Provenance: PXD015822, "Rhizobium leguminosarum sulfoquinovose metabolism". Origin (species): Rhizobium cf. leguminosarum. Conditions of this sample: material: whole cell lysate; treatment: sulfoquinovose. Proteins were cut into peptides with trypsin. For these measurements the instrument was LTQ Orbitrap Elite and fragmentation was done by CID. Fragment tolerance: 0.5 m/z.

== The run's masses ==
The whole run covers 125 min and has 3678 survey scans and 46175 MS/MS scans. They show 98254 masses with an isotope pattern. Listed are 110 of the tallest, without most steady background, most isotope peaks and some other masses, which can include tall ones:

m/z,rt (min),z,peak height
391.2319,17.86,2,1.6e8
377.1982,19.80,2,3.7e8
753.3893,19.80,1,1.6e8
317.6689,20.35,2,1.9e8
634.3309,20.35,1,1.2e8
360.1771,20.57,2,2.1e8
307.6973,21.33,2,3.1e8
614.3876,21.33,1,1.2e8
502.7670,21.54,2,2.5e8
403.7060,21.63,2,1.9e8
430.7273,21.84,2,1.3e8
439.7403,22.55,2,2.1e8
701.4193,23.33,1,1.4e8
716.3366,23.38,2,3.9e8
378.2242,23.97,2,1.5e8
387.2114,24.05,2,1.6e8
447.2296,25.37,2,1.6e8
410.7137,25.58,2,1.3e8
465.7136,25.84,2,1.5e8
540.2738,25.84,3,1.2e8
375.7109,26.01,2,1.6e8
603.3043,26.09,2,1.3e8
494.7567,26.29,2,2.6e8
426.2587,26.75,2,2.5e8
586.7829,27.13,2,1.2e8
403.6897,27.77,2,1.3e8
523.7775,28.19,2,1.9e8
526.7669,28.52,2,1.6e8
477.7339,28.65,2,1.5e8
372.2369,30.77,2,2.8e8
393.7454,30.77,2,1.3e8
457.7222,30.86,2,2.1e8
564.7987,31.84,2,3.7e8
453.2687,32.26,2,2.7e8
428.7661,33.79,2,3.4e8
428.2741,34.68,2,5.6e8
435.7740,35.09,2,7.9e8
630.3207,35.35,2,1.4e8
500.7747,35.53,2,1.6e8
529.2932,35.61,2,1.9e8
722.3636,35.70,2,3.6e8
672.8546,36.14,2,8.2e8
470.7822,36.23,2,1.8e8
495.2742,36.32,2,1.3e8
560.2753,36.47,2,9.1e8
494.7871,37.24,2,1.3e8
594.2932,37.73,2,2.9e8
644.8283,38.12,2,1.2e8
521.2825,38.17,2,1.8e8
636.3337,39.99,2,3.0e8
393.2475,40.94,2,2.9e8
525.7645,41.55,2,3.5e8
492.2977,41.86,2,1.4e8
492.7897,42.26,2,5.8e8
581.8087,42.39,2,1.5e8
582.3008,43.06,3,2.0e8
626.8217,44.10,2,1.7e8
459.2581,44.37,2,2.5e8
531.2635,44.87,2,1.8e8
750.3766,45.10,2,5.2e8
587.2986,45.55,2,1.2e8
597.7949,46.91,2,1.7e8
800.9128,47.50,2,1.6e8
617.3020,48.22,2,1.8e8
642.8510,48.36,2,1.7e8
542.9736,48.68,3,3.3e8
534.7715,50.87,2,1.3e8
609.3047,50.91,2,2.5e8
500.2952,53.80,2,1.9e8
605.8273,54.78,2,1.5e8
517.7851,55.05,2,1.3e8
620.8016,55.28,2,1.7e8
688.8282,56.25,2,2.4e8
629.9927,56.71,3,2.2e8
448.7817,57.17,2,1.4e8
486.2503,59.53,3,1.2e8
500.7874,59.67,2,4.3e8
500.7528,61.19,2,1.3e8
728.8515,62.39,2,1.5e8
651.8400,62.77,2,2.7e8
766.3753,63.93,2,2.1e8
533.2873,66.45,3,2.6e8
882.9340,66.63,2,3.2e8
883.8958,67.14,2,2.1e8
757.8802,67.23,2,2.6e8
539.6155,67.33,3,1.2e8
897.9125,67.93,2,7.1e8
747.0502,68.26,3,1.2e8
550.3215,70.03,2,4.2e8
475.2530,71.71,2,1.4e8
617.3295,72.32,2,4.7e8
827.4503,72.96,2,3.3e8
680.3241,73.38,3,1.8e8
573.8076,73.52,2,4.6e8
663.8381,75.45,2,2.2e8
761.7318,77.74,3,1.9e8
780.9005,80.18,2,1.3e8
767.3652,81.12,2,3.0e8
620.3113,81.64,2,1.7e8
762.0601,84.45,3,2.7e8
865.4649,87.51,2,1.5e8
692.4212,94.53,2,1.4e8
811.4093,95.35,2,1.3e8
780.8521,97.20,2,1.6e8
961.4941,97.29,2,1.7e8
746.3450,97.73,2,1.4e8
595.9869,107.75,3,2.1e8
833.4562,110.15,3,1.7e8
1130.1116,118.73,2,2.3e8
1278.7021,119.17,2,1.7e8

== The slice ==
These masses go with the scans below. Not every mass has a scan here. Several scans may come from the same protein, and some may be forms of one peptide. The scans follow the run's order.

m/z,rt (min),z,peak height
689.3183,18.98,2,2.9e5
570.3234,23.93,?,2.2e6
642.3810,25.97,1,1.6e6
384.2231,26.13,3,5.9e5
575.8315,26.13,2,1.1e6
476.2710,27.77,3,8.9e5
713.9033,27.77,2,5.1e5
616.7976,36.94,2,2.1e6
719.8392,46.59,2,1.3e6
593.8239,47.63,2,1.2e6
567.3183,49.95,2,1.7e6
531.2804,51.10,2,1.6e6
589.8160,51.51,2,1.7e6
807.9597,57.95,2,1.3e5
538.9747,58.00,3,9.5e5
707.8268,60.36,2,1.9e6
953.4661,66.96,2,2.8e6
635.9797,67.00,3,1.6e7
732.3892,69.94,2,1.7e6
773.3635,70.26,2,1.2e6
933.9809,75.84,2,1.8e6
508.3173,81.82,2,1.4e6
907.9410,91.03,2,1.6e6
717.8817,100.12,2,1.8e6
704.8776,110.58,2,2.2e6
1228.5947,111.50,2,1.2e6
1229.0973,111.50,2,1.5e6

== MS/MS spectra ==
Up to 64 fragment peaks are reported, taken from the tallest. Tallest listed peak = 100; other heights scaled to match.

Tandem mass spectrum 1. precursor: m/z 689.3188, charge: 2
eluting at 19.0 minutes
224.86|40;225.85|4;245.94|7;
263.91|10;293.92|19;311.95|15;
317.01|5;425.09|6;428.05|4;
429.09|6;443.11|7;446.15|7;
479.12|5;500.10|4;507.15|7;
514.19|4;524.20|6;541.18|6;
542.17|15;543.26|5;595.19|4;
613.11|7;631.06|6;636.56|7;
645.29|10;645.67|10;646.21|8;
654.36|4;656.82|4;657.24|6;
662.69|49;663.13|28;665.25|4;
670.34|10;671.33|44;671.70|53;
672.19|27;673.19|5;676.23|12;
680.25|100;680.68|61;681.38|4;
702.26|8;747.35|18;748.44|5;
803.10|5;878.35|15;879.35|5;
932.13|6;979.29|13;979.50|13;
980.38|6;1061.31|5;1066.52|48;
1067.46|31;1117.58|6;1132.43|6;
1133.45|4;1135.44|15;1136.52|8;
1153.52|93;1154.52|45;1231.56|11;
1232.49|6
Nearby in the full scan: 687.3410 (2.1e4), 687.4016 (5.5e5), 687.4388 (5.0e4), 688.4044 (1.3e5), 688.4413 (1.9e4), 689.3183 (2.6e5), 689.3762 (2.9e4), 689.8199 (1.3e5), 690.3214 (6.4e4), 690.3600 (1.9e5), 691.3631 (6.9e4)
Proposed sequence: SHSSTMATEEAVK, 0.99
Interpreted peaks: 224.86 = b2, 245.94 = y2, 293.92 = b3-H2O, 311.95 = b3, 317.01 = y3, 429.09 = y4-NH3, 446.15 = y4, 500.10 = b5, 613.11 = b6-H2O, 631.06 = b6, 645.67 = y12(2+), 676.23 = y6, 680.25 = precursor-H2O(2+), 702.26 = b7, 747.35 = y7, 748.44 = y7 isotope, 803.10 = b8, 878.35 = y8, 879.35 = y8 isotope, 932.13 = b9, 979.29 = y9, 1061.31 = b10, 1066.52 = y10, 1067.46 = y10 isotope, 1132.43 = b11, 1133.45 = b11 isotope, 1135.44 = y11-H2O, 1136.52 = y11-H2O isotope, 1153.52 = y11, 1154.52 = y11 isotope, 1231.56 = b12, 1232.49 = b12 isotope

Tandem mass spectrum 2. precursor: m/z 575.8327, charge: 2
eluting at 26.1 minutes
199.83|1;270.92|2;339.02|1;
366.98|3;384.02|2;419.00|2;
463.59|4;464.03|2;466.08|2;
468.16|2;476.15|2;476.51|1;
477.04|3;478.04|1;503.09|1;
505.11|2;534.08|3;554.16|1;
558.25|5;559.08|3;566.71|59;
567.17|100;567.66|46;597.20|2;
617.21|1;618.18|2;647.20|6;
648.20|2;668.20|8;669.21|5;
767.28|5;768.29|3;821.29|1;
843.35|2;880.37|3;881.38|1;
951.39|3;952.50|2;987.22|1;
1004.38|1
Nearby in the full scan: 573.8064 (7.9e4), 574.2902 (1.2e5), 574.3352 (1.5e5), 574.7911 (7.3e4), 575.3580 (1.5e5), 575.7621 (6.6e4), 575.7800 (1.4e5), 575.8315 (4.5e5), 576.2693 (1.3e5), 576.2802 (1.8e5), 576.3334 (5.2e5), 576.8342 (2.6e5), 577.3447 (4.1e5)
Proposed sequence: QAALVAEHIAK, 0.99
Interpreted peaks: 366.98 = b4-NH3, 468.16 = y4, 554.16 = b6, 567.17 = precursor-H2O(2+), 668.20 = y6, 669.21 = y6 isotope, 767.28 = y7, 768.29 = y7 isotope, 880.37 = y8, 881.38 = y8 isotope, 951.39 = y9, 952.50 = y9 isotope

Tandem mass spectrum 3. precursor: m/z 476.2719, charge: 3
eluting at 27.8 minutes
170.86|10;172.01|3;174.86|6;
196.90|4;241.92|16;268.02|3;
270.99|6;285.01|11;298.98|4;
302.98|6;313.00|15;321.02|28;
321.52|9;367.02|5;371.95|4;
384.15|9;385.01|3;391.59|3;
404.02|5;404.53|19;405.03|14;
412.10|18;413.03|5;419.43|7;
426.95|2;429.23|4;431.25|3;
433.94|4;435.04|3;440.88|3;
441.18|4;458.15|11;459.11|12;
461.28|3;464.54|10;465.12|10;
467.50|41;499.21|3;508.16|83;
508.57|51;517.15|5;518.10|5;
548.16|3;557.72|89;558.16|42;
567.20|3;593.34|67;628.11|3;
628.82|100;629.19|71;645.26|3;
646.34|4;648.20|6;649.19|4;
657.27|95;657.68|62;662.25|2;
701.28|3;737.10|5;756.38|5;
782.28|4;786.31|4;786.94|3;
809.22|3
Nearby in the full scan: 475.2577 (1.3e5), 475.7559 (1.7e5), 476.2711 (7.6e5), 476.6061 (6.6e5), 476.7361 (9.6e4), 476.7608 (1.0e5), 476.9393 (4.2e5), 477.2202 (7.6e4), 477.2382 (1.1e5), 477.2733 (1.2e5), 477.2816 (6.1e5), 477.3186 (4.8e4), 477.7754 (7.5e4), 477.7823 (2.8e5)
Proposed sequence: LGAAVSATDVRPAAK, 0.98
Interpreted peaks: 170.86 = b2, 241.92 = b3, 285.01 = a4, 313.00 = b4, 321.02 = y6(2+), 384.15 = a5, 412.10 = b5, 413.03 = b5 isotope, 429.23 = y8(2+), 465.12 = y9(2+), 508.16 = y10(2+), 557.72 = y11(2+), 593.34 = y12(2+), 628.82 = y13(2+), 657.27 = y14(2+), 756.38 = y7, 786.31 = b9

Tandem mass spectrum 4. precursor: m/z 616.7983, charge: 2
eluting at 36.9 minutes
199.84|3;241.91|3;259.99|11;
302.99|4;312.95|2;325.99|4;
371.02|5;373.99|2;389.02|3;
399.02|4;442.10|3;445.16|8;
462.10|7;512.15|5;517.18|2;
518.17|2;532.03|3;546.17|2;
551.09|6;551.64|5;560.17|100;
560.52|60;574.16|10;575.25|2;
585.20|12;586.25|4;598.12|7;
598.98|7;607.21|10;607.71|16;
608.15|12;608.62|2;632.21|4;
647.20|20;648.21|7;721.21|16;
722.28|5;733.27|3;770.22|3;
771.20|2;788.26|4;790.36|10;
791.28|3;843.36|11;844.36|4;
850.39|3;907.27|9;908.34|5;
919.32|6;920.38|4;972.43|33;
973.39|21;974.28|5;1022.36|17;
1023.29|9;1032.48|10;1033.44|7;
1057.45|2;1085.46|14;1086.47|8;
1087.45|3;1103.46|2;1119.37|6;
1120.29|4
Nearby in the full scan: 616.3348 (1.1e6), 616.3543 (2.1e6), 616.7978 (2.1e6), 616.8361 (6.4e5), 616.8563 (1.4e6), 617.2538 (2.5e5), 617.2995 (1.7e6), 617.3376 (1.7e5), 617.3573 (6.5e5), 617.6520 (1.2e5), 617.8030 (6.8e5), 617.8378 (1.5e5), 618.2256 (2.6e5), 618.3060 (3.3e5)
Proposed sequence: IPDGEFEAAGAR, 0.99
Interpreted peaks: 302.99 = y3, 325.99 = b3, 373.99 = y4, 445.16 = y5, 512.15 = b5, 560.17 = y11(2+), 574.16 = y6, 575.25 = y6 isotope, 607.71 = precursor-H2O(2+), 721.21 = y7, 722.28 = y7 isotope, 770.22 = b7-H2O, 771.20 = b7-H2O isotope, 788.26 = b7, 850.39 = y8, 907.27 = y9, 908.34 = y9 isotope, 1022.36 = y10, 1023.29 = y10 isotope, 1119.37 = y11, 1120.29 = y11 isotope

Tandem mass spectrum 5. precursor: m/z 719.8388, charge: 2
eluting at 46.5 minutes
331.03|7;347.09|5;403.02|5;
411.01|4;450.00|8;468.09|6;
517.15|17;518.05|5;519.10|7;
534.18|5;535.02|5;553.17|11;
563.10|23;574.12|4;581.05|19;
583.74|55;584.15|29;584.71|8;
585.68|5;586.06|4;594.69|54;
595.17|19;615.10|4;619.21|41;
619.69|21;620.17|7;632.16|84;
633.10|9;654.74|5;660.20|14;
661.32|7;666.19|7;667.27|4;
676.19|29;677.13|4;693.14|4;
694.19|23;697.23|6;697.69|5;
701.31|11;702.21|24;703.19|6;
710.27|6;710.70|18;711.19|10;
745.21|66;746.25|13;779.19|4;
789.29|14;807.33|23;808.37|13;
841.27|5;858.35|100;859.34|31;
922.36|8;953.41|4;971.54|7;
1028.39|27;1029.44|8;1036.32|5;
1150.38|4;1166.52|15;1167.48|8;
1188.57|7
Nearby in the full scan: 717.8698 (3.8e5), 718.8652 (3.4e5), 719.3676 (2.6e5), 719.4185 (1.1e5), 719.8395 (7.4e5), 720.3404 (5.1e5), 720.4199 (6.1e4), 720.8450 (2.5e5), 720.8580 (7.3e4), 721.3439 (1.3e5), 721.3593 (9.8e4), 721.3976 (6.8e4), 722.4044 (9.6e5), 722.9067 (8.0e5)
Proposed sequence: SYC[Carbamidomethyl]GILIDNNNR, 0.99
Interpreted peaks: 403.02 = y3, 411.01 = b3, 450.00 = b4-H2O, 468.09 = b4, 517.15 = y4, 518.05 = y4 isotope, 553.17 = a5, 563.10 = b5-H2O, 581.05 = b5, 594.69 = y10(2+), 615.10 = y5-NH3, 632.16 = y5, 633.10 = y5 isotope, 666.19 = a6, 676.19 = b6-H2O or y11(2+), 694.19 = b6, 710.70 = precursor-H2O(2+), 745.21 = y6, 746.25 = y6 isotope, 789.29 = b7-H2O, 807.33 = b7, 808.37 = b7 isotope, 841.27 = y7-NH3, 858.35 = y7, 859.34 = y7 isotope, 922.36 = b8, 953.41 = y8-H2O, 971.54 = y8, 1028.39 = y9, 1029.44 = y9 isotope, 1036.32 = b9, 1150.38 = b10, 1188.57 = y10

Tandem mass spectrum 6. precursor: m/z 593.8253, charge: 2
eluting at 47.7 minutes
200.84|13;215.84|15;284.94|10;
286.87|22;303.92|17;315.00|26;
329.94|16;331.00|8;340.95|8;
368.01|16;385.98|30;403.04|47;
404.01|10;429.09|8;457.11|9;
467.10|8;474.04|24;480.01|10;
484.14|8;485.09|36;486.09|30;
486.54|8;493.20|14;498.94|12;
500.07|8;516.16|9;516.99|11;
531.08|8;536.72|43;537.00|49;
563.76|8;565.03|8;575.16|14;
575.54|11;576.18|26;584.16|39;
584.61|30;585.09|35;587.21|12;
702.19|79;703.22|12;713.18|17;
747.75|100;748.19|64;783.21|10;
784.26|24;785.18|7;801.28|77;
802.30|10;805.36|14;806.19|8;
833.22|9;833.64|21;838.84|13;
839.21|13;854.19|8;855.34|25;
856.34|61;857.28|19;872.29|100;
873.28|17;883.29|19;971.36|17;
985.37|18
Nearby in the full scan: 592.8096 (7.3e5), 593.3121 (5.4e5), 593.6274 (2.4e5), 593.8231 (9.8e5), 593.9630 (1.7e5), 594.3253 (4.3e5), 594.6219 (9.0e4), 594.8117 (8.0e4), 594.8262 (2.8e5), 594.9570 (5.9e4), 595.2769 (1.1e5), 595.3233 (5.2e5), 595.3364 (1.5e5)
Proposed sequence: SGAVAVDLAVER, 0.99
Interpreted peaks: 215.84 = b3, 303.92 = y2, 315.00 = b4, 368.01 = b5-H2O, 385.98 = b5, 403.04 = y3, 404.01 = y3 isotope, 457.11 = y4-NH3 or a6, 467.10 = b6-H2O, 474.04 = y4, 485.09 = b6, 584.61 = precursor-H2O(2+), 587.21 = y5, 702.19 = y6, 703.22 = y6 isotope, 713.18 = b8, 784.26 = b9, 785.18 = b9 isotope, 801.28 = y7, 802.30 = y7 isotope, 855.34 = a10 or y8-NH3, 872.29 = y8, 873.28 = y8 isotope, 883.29 = b10, 971.36 = y9

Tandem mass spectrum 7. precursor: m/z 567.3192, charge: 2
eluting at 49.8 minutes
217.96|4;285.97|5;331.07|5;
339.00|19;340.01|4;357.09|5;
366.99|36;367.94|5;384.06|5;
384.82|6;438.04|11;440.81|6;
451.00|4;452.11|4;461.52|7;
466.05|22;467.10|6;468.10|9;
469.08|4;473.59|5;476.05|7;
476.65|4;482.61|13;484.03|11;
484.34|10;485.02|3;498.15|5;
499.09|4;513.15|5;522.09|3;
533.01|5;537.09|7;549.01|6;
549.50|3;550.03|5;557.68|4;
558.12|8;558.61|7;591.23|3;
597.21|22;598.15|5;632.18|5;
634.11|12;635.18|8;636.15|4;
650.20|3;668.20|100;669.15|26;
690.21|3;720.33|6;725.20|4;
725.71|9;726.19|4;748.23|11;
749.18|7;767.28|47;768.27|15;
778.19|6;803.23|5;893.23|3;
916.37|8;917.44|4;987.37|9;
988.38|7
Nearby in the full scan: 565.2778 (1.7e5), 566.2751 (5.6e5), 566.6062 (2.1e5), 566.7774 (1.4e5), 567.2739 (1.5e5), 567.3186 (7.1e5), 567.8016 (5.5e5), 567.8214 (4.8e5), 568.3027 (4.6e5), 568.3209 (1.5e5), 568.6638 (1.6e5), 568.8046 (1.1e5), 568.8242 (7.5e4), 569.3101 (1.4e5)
Relative to scan 2, this peptide measures about 17.03 Da lighter. Recurring here: that scan's y4, y6 and y7. Moved by the same mass: scan 2's b6 to 537.09.
Proposed sequence: [Gln->pyro-Glu]-QAALVAEHIAK, 0.99
Interpreted peaks: 217.96 = y2, 331.07 = y3, 339.00 = a4, 366.99 = b4, 367.94 = b4 isotope, 384.06 = y7(2+), 466.05 = b5, 467.10 = b5 isotope, 468.10 = y4, 537.09 = b6, 597.21 = y5, 598.15 = y5 isotope, 650.20 = y6-H2O, 668.20 = y6, 669.15 = y6 isotope, 767.28 = y7, 768.27 = y7 isotope, 803.23 = b8, 916.37 = b9, 917.44 = b9 isotope, 987.37 = b10

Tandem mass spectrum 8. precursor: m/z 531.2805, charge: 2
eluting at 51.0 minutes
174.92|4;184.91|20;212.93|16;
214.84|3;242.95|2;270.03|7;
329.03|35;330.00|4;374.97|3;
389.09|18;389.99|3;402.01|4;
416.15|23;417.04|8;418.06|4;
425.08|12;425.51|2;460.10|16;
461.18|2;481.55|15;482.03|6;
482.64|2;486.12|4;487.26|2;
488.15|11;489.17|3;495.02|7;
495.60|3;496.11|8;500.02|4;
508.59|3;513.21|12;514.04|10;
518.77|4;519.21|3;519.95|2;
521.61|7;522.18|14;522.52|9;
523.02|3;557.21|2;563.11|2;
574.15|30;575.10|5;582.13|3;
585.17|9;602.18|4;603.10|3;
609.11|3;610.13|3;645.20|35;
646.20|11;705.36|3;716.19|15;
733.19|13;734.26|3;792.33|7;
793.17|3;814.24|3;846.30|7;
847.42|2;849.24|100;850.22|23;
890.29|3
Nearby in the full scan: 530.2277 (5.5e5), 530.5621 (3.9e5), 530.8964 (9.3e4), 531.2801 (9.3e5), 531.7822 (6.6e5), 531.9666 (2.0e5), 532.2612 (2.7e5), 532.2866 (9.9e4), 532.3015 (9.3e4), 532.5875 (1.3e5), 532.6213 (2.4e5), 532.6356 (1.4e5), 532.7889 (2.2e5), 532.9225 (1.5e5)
Proposed sequence: VIGFANMPGR, 0.99
Interpreted peaks: 174.92 = y1, 184.91 = a2, 212.93 = b2, 270.03 = b3, 329.03 = y3, 389.09 = a4, 425.08 = y8(2+), 460.10 = y4, 461.18 = y4 isotope, 481.55 = y9(2+), 488.15 = b5, 489.17 = b5 isotope, 522.18 = precursor-H2O(2+), 574.15 = y5, 575.10 = y5 isotope, 585.17 = b6-NH3, 602.18 = b6, 645.20 = y6, 646.20 = y6 isotope, 716.19 = b7-NH3, 733.19 = b7, 734.26 = b7 isotope, 792.33 = y7, 793.17 = y7 isotope, 849.24 = y8, 850.22 = y8 isotope

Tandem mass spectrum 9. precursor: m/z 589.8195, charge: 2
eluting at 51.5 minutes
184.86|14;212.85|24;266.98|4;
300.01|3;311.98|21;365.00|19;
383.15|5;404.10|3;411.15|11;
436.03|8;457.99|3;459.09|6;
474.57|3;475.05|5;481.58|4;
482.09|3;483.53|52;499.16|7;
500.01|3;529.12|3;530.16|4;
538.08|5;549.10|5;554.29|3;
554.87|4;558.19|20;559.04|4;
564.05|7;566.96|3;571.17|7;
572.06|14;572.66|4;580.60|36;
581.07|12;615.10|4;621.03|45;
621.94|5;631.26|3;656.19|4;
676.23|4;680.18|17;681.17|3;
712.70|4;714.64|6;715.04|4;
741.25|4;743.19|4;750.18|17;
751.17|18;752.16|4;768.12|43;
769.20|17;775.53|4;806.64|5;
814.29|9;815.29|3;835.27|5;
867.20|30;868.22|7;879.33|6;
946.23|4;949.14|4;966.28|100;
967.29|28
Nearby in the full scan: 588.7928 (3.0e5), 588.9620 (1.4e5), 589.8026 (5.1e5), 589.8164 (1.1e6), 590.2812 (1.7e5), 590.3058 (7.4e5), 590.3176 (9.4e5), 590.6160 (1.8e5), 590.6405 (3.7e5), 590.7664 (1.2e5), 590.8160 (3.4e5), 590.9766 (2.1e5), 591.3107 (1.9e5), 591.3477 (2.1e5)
Proposed sequence: LVSQAMLASMK, 0.90
Interpreted peaks: 184.86 = a2, 212.85 = b2, 300.01 = b3, 365.00 = y3, 411.15 = b4-NH3, 436.03 = y4, 482.09 = b5-NH3, 483.53 = y9(2+), 499.16 = b5, 500.01 = b5 isotope, 549.10 = y5, 580.60 = precursor-H2O(2+), 680.18 = y6, 681.17 = y6 isotope, 743.19 = b7, 751.17 = y7, 752.16 = y7 isotope, 814.29 = b8, 815.29 = b8 isotope, 879.33 = y8, 966.28 = y9, 967.29 = y9 isotope

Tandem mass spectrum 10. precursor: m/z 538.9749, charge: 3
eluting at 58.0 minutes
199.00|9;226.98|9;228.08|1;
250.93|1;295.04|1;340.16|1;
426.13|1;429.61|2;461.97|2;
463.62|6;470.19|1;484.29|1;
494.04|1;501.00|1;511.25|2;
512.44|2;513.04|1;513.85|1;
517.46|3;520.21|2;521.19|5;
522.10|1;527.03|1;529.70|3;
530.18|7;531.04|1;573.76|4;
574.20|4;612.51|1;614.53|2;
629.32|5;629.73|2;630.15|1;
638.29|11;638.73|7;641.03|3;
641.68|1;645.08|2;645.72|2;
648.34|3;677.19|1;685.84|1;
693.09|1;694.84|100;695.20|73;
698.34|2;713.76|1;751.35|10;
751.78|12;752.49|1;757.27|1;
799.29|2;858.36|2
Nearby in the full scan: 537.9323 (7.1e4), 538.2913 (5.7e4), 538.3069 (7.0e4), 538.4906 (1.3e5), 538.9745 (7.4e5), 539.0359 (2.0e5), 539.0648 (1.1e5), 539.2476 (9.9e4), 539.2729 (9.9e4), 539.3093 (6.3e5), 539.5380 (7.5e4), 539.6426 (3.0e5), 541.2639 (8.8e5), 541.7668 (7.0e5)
Proposed sequence: ILIEC[Carbamidomethyl]KPISVSLDK, 0.99
Interpreted peaks: 199.00 = a2, 226.98 = b2, 463.62 = y12(3+), 574.20 = y10(2+), 629.32 = b5, 638.29 = y11(2+), 648.34 = y6, 694.84 = y12(2+), 751.78 = y13(2+)

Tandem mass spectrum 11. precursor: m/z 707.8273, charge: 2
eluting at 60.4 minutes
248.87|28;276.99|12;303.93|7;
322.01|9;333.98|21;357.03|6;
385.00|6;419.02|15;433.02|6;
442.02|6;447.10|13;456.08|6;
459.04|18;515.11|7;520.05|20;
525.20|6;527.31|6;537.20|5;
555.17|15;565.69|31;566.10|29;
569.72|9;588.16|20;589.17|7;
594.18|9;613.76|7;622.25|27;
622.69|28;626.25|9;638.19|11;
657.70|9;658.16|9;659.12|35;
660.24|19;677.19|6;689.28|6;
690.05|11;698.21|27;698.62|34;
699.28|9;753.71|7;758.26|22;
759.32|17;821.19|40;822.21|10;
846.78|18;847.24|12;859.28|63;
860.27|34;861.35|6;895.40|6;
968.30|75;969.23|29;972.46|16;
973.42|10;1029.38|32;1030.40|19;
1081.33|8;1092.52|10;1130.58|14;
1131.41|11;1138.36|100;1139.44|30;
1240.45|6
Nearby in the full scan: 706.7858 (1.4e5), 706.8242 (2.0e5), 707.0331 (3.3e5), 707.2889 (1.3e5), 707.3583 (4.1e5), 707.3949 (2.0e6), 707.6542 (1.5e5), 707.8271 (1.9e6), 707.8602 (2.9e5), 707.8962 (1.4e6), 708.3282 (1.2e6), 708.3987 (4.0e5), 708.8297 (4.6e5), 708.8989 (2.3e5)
Proposed sequence: YIGLFDGESEER, 0.99
Interpreted peaks: 276.99 = b2, 303.93 = y2, 333.98 = b3, 433.02 = y3, 447.10 = b4, 520.05 = y4, 569.72 = y10(2+), 594.18 = b5, 626.25 = y11(2+), 689.28 = y6-NH3, 698.62 = precursor-H2O(2+), 821.19 = y7, 822.21 = y7 isotope, 895.40 = b8, 968.30 = y8, 969.23 = y8 isotope, 1081.33 = y9, 1138.36 = y10, 1139.44 = y10 isotope, 1240.45 = b11

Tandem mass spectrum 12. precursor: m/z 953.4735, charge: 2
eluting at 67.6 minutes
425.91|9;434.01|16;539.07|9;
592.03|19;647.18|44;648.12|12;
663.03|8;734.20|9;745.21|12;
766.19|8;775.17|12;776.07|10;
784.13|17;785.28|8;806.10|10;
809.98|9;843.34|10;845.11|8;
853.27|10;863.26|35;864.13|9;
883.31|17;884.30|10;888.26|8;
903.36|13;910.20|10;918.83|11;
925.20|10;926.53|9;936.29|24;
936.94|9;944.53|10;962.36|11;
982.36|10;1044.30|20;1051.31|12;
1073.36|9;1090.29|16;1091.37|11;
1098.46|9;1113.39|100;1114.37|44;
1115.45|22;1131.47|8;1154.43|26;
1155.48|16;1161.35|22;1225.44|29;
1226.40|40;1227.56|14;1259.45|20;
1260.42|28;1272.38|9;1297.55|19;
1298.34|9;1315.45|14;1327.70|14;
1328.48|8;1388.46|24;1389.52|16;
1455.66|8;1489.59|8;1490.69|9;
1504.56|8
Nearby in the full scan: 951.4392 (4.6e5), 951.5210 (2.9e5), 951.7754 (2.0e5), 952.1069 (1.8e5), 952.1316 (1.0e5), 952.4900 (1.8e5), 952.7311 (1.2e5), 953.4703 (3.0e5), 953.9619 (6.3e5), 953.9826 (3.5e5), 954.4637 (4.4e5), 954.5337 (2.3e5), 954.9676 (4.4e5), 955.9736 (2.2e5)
Proposed sequence: ATMLTYAGDVVHPAFGGAK, 0.85; alternatively AESYQTLPLC[Carbamidomethyl]GFHLNR, 0.10
Interpreted peaks under the best match: 647.18 = y7, 648.12 = y7 isotope, 734.20 = b7-H2O, 745.21 = y15(2+), 766.19 = y8-H2O, 784.13 = y8, 785.28 = y8 isotope, 883.31 = y9, 884.30 = y9 isotope, 944.53 = precursor-H2O(2+), 982.36 = y10, 1154.43 = y12, 1155.48 = y12 isotope, 1225.44 = y13, 1259.45 = b12, 1388.46 = y14, 1389.52 = y14 isotope, 1489.59 = y15, 1490.69 = y15 isotope

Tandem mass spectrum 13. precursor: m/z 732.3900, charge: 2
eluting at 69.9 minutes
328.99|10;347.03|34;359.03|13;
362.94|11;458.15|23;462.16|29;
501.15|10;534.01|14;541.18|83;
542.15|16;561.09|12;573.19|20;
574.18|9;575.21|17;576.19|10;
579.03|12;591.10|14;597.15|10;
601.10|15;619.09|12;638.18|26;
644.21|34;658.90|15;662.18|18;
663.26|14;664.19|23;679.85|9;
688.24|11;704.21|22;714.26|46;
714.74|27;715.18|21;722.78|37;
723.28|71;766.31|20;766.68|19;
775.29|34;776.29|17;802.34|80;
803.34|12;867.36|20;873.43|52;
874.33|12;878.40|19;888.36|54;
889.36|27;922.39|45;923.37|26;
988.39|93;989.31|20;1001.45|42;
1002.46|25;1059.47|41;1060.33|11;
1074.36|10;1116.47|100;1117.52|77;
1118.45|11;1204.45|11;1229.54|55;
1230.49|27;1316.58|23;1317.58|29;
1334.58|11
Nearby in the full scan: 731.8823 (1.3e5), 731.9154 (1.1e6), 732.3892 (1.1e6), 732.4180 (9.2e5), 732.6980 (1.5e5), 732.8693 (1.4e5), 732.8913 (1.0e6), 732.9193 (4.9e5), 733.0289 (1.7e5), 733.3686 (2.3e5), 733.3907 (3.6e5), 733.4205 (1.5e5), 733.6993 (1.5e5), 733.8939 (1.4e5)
Proposed sequence: IGSFADAASADVVLK, 0.99
Interpreted peaks: 359.03 = y3, 458.15 = b5-H2O or y4, 573.19 = b6-H2O or y5, 591.10 = b6, 644.21 = y6, 662.18 = b7, 723.28 = precursor-H2O(2+), 802.34 = y8, 803.34 = y8 isotope, 873.43 = y9, 874.33 = y9 isotope, 988.39 = y10, 989.31 = y10 isotope, 1059.47 = y11, 1060.33 = y11 isotope, 1204.45 = b13, 1317.58 = b14

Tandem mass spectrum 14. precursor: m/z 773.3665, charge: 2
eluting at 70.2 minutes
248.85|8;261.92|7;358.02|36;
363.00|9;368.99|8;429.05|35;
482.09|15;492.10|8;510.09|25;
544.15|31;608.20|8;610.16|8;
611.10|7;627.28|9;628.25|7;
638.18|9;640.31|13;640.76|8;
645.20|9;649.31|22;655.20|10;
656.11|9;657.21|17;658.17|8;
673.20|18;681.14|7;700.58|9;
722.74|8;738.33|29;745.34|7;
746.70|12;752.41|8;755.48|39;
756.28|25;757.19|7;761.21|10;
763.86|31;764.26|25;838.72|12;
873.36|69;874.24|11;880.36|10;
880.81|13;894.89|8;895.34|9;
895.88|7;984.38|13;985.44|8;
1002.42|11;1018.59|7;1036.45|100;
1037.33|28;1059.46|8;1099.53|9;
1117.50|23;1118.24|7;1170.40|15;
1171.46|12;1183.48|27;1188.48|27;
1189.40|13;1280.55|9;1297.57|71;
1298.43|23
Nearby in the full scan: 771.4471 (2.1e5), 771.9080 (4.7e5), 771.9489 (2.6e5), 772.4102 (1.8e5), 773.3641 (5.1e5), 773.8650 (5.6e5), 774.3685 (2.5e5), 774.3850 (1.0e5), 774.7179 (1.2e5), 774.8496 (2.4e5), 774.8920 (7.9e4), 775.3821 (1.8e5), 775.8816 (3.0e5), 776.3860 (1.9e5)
Proposed sequence: TFNFYTDLDAPNK, 0.99
Interpreted peaks: 358.02 = y3, 363.00 = b3, 429.05 = y4, 482.09 = a4, 492.10 = b4-H2O, 510.09 = b4, 544.15 = y5, 640.31 = y6-NH3 or y11-H2O(2+), 645.20 = a5, 649.31 = y11(2+), 655.20 = b5-H2O, 657.21 = y6, 658.17 = y6 isotope, 673.20 = b5, 722.74 = y12(2+), 764.26 = precursor-H2O(2+), 873.36 = y8, 874.24 = y8 isotope, 984.38 = b8-H2O, 985.44 = b8-H2O isotope, 1002.42 = b8, 1036.45 = y9, 1037.33 = y9 isotope, 1117.50 = b9, 1170.40 = b10-H2O, 1171.46 = b10-H2O isotope, 1183.48 = y10, 1188.48 = b10, 1189.40 = b10 isotope, 1297.57 = y11, 1298.43 = y11 isotope

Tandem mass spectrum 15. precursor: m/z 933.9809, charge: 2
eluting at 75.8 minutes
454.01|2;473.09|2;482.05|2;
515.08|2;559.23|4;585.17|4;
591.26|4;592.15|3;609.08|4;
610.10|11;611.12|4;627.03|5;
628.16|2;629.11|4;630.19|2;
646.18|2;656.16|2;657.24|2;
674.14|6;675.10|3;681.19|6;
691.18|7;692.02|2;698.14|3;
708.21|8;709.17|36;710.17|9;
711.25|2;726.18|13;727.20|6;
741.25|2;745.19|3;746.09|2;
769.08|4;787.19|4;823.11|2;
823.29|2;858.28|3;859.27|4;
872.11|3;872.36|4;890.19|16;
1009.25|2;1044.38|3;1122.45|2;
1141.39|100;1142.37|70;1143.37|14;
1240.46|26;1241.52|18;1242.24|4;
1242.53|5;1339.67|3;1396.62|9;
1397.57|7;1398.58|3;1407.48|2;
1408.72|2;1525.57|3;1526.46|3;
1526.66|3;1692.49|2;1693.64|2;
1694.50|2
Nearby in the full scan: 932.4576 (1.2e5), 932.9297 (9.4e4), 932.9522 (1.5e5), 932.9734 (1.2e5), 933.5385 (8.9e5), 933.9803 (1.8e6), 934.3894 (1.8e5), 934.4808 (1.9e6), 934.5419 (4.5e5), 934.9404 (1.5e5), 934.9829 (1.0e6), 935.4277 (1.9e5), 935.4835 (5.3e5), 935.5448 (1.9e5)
Proposed sequence: GGNIEGVVPGEIADVEGVR, 0.99
Interpreted peaks: 454.01 = b5-NH3, 559.23 = y5, 609.08 = b7-H2O, 610.10 = b7-NH3, 611.12 = b7-NH3 isotope, 627.03 = b7, 628.16 = b7 isotope, 656.16 = y6-H2O, 657.24 = y6-NH3, 674.14 = y6, 675.10 = y6 isotope, 698.14 = a8, 708.21 = b8-H2O, 709.17 = b8-NH3, 710.17 = b8-NH3 isotope, 726.18 = b8, 745.19 = y7, 746.09 = y7 isotope, 823.29 = b9, 858.28 = y8, 1009.25 = b11, 1044.38 = y10, 1122.45 = b12, 1141.39 = y11, 1142.37 = y11 isotope, 1240.46 = y12, 1241.52 = y12 isotope, 1339.67 = y13, 1396.62 = y14, 1397.57 = y14 isotope, 1525.57 = y15, 1526.46 = y15 isotope

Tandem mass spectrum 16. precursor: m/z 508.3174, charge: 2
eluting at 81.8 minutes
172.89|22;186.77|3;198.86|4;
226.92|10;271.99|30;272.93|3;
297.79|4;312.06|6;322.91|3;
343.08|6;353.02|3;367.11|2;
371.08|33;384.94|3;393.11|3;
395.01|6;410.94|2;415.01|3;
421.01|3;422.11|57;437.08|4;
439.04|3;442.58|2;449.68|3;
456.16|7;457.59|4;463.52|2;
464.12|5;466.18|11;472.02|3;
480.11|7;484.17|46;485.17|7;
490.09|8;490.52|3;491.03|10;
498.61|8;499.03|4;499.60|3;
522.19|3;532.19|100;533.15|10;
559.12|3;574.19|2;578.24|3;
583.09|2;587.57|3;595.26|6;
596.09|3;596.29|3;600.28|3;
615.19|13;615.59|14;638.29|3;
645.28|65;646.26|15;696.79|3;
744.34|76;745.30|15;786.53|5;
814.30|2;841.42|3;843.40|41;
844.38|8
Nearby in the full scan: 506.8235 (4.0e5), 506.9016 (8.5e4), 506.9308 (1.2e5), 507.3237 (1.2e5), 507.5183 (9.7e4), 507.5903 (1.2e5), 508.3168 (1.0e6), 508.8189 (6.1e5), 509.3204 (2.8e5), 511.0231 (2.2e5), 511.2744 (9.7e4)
Proposed sequence: TAVVLPFLR, 0.90
Interpreted peaks: 172.89 = b2, 271.99 = b3, 343.08 = a4, 353.02 = b4-H2O, 371.08 = b4, 422.11 = y7(2+), 456.16 = a5, 466.18 = b5-H2O, 484.17 = b5, 485.17 = b5 isotope, 532.19 = y4, 533.15 = y4 isotope, 645.28 = y5, 646.26 = y5 isotope, 744.34 = y6, 745.30 = y6 isotope, 841.42 = b8, 843.40 = y7, 844.38 = y7 isotope

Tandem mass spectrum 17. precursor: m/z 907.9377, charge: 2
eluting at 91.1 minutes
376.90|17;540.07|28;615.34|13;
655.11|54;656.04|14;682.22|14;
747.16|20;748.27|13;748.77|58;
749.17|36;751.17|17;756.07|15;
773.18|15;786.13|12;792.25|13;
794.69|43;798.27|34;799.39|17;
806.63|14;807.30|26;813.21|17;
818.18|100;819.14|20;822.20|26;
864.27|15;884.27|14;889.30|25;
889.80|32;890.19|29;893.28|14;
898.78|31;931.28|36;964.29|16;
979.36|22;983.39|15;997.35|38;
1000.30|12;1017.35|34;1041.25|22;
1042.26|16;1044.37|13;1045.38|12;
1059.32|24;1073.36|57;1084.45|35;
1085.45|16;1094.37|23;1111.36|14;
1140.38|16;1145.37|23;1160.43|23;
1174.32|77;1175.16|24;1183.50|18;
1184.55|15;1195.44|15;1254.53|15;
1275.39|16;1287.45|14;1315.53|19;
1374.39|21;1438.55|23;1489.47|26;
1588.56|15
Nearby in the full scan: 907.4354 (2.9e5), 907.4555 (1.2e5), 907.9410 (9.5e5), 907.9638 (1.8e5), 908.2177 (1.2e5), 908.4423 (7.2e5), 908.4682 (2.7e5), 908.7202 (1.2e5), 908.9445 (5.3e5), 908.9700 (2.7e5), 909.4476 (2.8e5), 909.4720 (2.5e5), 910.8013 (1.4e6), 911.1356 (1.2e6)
Proposed sequence: LIVDSLDQIYDYSDR, 0.90
Interpreted peaks: 376.90 = y3, 540.07 = y4, 655.11 = y5, 656.04 = y5 isotope, 794.69 = y13(2+), 818.18 = y6, 819.14 = y6 isotope, 884.27 = b8, 898.78 = precursor-H2O(2+), 931.28 = y7, 979.36 = b9-H2O, 997.35 = b9, 1059.32 = y8, 1160.43 = b10, 1174.32 = y9, 1175.16 = y9 isotope, 1275.39 = b11, 1287.45 = y10, 1374.39 = y11, 1438.55 = b12, 1489.47 = y12, 1588.56 = y13

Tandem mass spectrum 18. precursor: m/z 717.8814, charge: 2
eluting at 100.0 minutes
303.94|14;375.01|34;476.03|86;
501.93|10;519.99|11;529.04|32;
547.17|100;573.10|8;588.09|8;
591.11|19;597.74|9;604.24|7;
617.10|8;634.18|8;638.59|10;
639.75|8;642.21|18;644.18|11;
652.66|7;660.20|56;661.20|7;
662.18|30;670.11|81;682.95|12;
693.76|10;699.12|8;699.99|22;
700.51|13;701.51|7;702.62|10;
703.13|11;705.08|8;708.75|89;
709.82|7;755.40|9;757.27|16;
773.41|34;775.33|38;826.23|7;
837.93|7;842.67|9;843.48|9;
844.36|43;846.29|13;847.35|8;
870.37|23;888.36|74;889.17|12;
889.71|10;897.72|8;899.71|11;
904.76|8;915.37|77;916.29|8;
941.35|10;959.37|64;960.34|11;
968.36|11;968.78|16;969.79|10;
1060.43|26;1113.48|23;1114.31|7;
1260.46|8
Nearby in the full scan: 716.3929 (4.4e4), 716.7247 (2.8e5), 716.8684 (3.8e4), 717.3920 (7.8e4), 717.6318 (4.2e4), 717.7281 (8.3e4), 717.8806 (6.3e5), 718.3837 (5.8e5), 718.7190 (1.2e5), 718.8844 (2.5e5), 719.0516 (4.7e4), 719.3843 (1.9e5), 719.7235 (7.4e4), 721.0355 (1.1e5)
Proposed sequence: SAFDVAAILATAER, 0.99
Interpreted peaks: 303.94 = y2, 375.01 = y3, 476.03 = y4, 519.99 = b5, 547.17 = y5, 573.10 = b6-H2O, 591.11 = b6, 634.18 = a7, 642.21 = y6-H2O, 644.18 = b7-H2O, 660.20 = y6, 661.20 = y6 isotope, 662.18 = b7, 708.75 = precursor-H2O(2+), 757.27 = b8-H2O, 773.41 = y7, 775.33 = b8, 826.23 = y8-H2O, 844.36 = y8, 870.37 = b9-H2O, 888.36 = b9, 889.17 = b9 isotope, 915.37 = y9, 916.29 = y9 isotope, 941.35 = b10-H2O, 959.37 = b10, 960.34 = b10 isotope, 1060.43 = b11, 1113.48 = b12-H2O, 1114.31 = b12-H2O isotope, 1260.46 = b13

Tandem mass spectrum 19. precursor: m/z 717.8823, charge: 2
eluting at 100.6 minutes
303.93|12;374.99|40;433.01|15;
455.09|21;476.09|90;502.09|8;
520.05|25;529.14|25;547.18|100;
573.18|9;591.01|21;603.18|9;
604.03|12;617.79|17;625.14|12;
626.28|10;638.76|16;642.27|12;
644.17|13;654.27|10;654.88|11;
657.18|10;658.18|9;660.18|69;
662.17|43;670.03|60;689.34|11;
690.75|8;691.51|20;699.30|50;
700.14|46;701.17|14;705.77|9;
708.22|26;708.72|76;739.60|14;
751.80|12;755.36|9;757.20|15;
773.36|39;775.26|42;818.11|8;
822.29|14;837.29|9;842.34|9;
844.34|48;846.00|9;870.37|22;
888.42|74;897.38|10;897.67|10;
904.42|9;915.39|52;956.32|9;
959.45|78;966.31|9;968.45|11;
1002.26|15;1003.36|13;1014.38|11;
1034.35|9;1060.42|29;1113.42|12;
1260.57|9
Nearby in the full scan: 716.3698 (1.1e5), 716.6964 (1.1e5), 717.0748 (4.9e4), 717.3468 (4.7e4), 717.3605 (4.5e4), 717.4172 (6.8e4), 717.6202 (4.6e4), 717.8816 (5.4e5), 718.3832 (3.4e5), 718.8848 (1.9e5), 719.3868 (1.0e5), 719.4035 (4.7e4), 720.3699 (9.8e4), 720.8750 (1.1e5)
Same precursor as scan 18. The peaks in common include that scan's y2, y3, y4, y5, y6, y7, y8 and y9.
Proposed sequence: SAFDVAAILATAER, 0.99
Interpreted peaks: 303.93 = y2, 374.99 = y3, 476.09 = y4, 502.09 = b5-H2O, 520.05 = b5, 529.14 = y5-H2O, 547.18 = y5, 573.18 = b6-H2O, 591.01 = b6, 638.76 = y12(2+), 642.27 = y6-H2O, 644.17 = b7-H2O, 660.18 = y6, 662.17 = b7, 708.72 = precursor-H2O(2+), 757.20 = b8-H2O, 773.36 = y7, 775.26 = b8, 844.34 = y8, 870.37 = b9-H2O, 888.42 = b9, 897.38 = y9-H2O, 915.39 = y9, 959.45 = b10, 1014.38 = y10, 1060.42 = b11, 1113.42 = b12-H2O, 1260.57 = b13

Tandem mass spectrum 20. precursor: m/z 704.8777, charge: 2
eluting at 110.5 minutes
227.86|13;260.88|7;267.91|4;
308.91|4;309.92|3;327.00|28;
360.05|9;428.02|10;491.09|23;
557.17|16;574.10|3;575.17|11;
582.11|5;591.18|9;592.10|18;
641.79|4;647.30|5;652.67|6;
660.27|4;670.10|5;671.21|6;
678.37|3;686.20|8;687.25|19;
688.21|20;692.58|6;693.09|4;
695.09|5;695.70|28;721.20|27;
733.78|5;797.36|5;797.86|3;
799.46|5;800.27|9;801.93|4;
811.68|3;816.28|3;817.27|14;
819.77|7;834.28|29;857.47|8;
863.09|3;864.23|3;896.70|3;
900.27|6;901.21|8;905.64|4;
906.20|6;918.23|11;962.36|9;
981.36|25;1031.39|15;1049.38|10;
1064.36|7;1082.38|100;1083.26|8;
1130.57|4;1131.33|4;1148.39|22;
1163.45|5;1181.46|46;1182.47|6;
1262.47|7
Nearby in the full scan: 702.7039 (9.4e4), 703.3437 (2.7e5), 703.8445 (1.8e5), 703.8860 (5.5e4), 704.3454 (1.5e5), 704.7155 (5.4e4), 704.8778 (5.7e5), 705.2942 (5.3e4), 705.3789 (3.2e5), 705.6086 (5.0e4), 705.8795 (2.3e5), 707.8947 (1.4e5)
Proposed sequence: NLVTFLETMVNK, 0.99
Interpreted peaks: 227.86 = b2, 260.88 = y2, 327.00 = b3, 360.05 = y3, 428.02 = b4, 491.09 = y4, 557.17 = b5-H2O, 574.10 = y5-H2O, 575.17 = b5, 591.18 = y10(2+), 592.10 = y5, 660.27 = a6, 671.21 = b6-NH3, 688.21 = b6, 695.70 = precursor-H2O(2+), 721.20 = y6, 800.27 = b7-NH3, 816.28 = y7-H2O, 817.27 = b7, 834.28 = y7, 900.27 = b8-H2O, 901.21 = b8-NH3, 918.23 = b8, 981.36 = y8, 1031.39 = b9-H2O, 1049.38 = b9, 1064.36 = y9-H2O, 1082.38 = y9, 1083.26 = y9 isotope, 1130.57 = b10-H2O, 1131.33 = b10-NH3, 1148.39 = b10, 1163.45 = y10-H2O, 1181.46 = y10, 1182.47 = y10 isotope, 1262.47 = b11

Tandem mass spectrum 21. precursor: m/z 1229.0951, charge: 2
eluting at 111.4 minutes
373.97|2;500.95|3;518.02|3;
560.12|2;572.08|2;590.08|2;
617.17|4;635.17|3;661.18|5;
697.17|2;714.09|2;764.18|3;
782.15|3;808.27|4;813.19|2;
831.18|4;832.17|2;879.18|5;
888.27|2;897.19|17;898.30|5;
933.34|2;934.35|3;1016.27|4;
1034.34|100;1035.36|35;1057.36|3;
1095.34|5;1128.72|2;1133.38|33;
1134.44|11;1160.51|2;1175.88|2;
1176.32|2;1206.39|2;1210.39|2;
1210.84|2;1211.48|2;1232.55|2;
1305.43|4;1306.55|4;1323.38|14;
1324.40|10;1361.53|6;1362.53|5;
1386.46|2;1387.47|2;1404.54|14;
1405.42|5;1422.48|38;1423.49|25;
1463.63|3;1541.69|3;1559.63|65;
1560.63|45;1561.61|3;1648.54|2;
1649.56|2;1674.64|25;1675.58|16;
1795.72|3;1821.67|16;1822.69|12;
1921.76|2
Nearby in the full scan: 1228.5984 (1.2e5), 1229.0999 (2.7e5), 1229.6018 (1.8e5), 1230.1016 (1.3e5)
Proposed sequence: SLGYDVFDPTEVVPEFTADAVGK selected as M+1, 0.99
Interpreted peaks: 373.97 = y4, 518.02 = b5-H2O, 560.12 = y6, 617.17 = b6-H2O, 635.17 = b6, 661.18 = y7, 764.18 = b7-H2O, 782.15 = b7, 808.27 = y8, 879.18 = b8-H2O, 897.19 = b8, 898.30 = b8 isotope, 1016.27 = y10-H2O, 1034.34 = y10, 1035.36 = y10 isotope, 1095.34 = b10, 1133.38 = y11, 1134.44 = y11 isotope, 1206.39 = b11-H2O, 1232.55 = y12, 1305.43 = b12-H2O, 1306.55 = b12-H2O isotope, 1323.38 = b12, 1324.40 = b12 isotope, 1361.53 = y13, 1362.53 = y13 isotope, 1404.54 = b13-H2O, 1405.42 = b13-H2O isotope, 1422.48 = b13, 1423.49 = b13 isotope, 1541.69 = y15-H2O, 1559.63 = y15, 1560.63 = y15 isotope, 1648.54 = b15, 1649.56 = b15 isotope, 1674.64 = y16, 1675.58 = y16 isotope, 1795.72 = b16, 1821.67 = y17, 1822.69 = y17 isotope

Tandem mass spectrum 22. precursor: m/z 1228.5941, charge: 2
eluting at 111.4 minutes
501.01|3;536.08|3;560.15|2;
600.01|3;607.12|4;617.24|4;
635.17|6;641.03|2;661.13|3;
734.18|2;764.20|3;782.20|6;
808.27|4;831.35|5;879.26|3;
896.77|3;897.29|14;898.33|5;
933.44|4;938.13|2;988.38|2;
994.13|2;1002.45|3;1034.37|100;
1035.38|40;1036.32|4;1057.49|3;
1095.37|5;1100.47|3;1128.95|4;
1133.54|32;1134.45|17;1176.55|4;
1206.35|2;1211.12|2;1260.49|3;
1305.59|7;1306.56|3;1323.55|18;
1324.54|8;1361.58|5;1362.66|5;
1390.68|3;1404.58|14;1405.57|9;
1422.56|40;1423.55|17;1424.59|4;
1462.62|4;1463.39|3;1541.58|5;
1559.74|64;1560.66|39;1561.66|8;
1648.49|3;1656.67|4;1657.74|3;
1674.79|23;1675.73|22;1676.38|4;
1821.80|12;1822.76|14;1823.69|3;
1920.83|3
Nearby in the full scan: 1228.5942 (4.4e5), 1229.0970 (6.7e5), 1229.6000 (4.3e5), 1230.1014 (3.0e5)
Proposed sequence: SLGYDVFDPTEVVPEFTADAVGK, 0.99
Interpreted peaks: 536.08 = b5, 560.15 = y6, 607.12 = a6, 617.24 = b6-H2O, 635.17 = b6, 661.13 = y7, 764.20 = b7-H2O, 782.20 = b7, 808.27 = y8, 879.26 = b8-H2O, 897.29 = b8, 898.33 = b8 isotope, 1034.37 = y10, 1035.38 = y10 isotope, 1095.37 = b10, 1133.54 = y11, 1134.45 = y11 isotope, 1206.35 = b11-H2O, 1305.59 = b12-H2O, 1306.56 = b12-H2O isotope, 1323.55 = b12, 1324.54 = b12 isotope, 1361.58 = y13, 1362.66 = y13 isotope, 1404.58 = b13-H2O, 1405.57 = b13-H2O isotope, 1422.56 = b13, 1423.55 = b13 isotope, 1462.62 = y14, 1559.74 = y15, 1560.66 = y15 isotope, 1656.67 = y16-H2O, 1674.79 = y16, 1675.73 = y16 isotope, 1821.80 = y17, 1822.76 = y17 isotope, 1920.83 = y18

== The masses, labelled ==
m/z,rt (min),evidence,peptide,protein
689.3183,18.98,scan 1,SHSSTMATEEAVK,Restriction endonuclease (A0A7Y2R9W4)
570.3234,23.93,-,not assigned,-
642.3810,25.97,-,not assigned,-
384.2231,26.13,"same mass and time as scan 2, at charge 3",QAALVAEHIAK,proton-translocating NAD(P)(+) transhydrogenase (A0A179BH43)
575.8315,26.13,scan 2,QAALVAEHIAK,proton-translocating NAD(P)(+) transhydrogenase (A0A179BH43)
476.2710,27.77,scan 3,LGAAVSATDVRPAAK,proton-translocating NAD(P)(+) transhydrogenase (A0A179BH43)
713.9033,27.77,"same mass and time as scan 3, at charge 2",LGAAVSATDVRPAAK,proton-translocating NAD(P)(+) transhydrogenase (A0A179BH43)
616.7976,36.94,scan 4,IPDGEFEAAGAR,proton-translocating NAD(P)(+) transhydrogenase (A0A179BH43)
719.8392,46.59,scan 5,SYC[Carbamidomethyl]GILIDNNNR,Restriction endonuclease (A0A7Y2R9W4)
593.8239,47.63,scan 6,SGAVAVDLAVER,proton-translocating NAD(P)(+) transhydrogenase (A0A179BH43)
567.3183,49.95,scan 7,[Gln->pyro-Glu]-QAALVAEHIAK,proton-translocating NAD(P)(+) transhydrogenase (A0A179BH43)
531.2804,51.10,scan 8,VIGFANMPGR,proton-translocating NAD(P)(+) transhydrogenase (A0A179BH43)
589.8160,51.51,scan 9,LVSQAMLASMK,proton-translocating NAD(P)(+) transhydrogenase (A0A179BH43)
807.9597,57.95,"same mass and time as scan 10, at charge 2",ILIEC[Carbamidomethyl]KPISVSLDK,Restriction endonuclease (A0A7Y2R9W4)
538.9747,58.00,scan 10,ILIEC[Carbamidomethyl]KPISVSLDK,Restriction endonuclease (A0A7Y2R9W4)
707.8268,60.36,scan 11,YIGLFDGESEER,Restriction endonuclease (A0A7Y2R9W4)
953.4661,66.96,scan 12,ATMLTYAGDVVHPAFGGAK,proton-translocating NAD(P)(+) transhydrogenase (A0A179BH43)
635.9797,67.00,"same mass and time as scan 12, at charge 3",ATMLTYAGDVVHPAFGGAK,proton-translocating NAD(P)(+) transhydrogenase (A0A179BH43)
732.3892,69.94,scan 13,IGSFADAASADVVLK,proton-translocating NAD(P)(+) transhydrogenase (A0A179BH43)
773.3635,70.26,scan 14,TFNFYTDLDAPNK,Restriction endonuclease (A0A7Y2R9W4)
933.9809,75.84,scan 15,GGNIEGVVPGEIADVEGVR,proton-translocating NAD(P)(+) transhydrogenase (A0A179BH43)
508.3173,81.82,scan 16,TAVVLPFLR,Restriction endonuclease (A0A7Y2R9W4)
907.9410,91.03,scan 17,LIVDSLDQIYDYSDR,Restriction endonuclease (A0A7Y2R9W4)
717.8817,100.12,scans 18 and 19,SAFDVAAILATAER,Restriction endonuclease (A0A7Y2R9W4)
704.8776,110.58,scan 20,NLVTFLETMVNK,proton-translocating NAD(P)(+) transhydrogenase (A0A179BH43)
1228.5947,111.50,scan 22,SLGYDVFDPTEVVPEFTADAVGK,Restriction endonuclease (A0A7Y2R9W4)
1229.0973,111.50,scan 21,SLGYDVFDPTEVVPEFTADAVGK selected as M+1,Restriction endonuclease (A0A7Y2R9W4)

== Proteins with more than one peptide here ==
- Scans 1, 5, 10, 11, 14, 16, 17, 18, 19, 21 and 22: 9 peptides of Restriction endonuclease (HLI17_27295, A0A7Y2R9W4, Rhizobium laguerreae). These scans cover residues 17-61, 78-91, 116-128, 156-169, 289-300 and 314-340 of its 351 residues.
- Scans 2, 3, 4, 6, 7, 8, 9, 12, 13, 15 and 20: 10 peptides of proton-translocating NAD(P)(+) transhydrogenase (A4U53_04990, A0A179BH43, Rhizobium leguminosarum). These scans cover residues 47-73, 189-203, 242-252, 270-321, 333-344 and 360-378 of its 382 residues.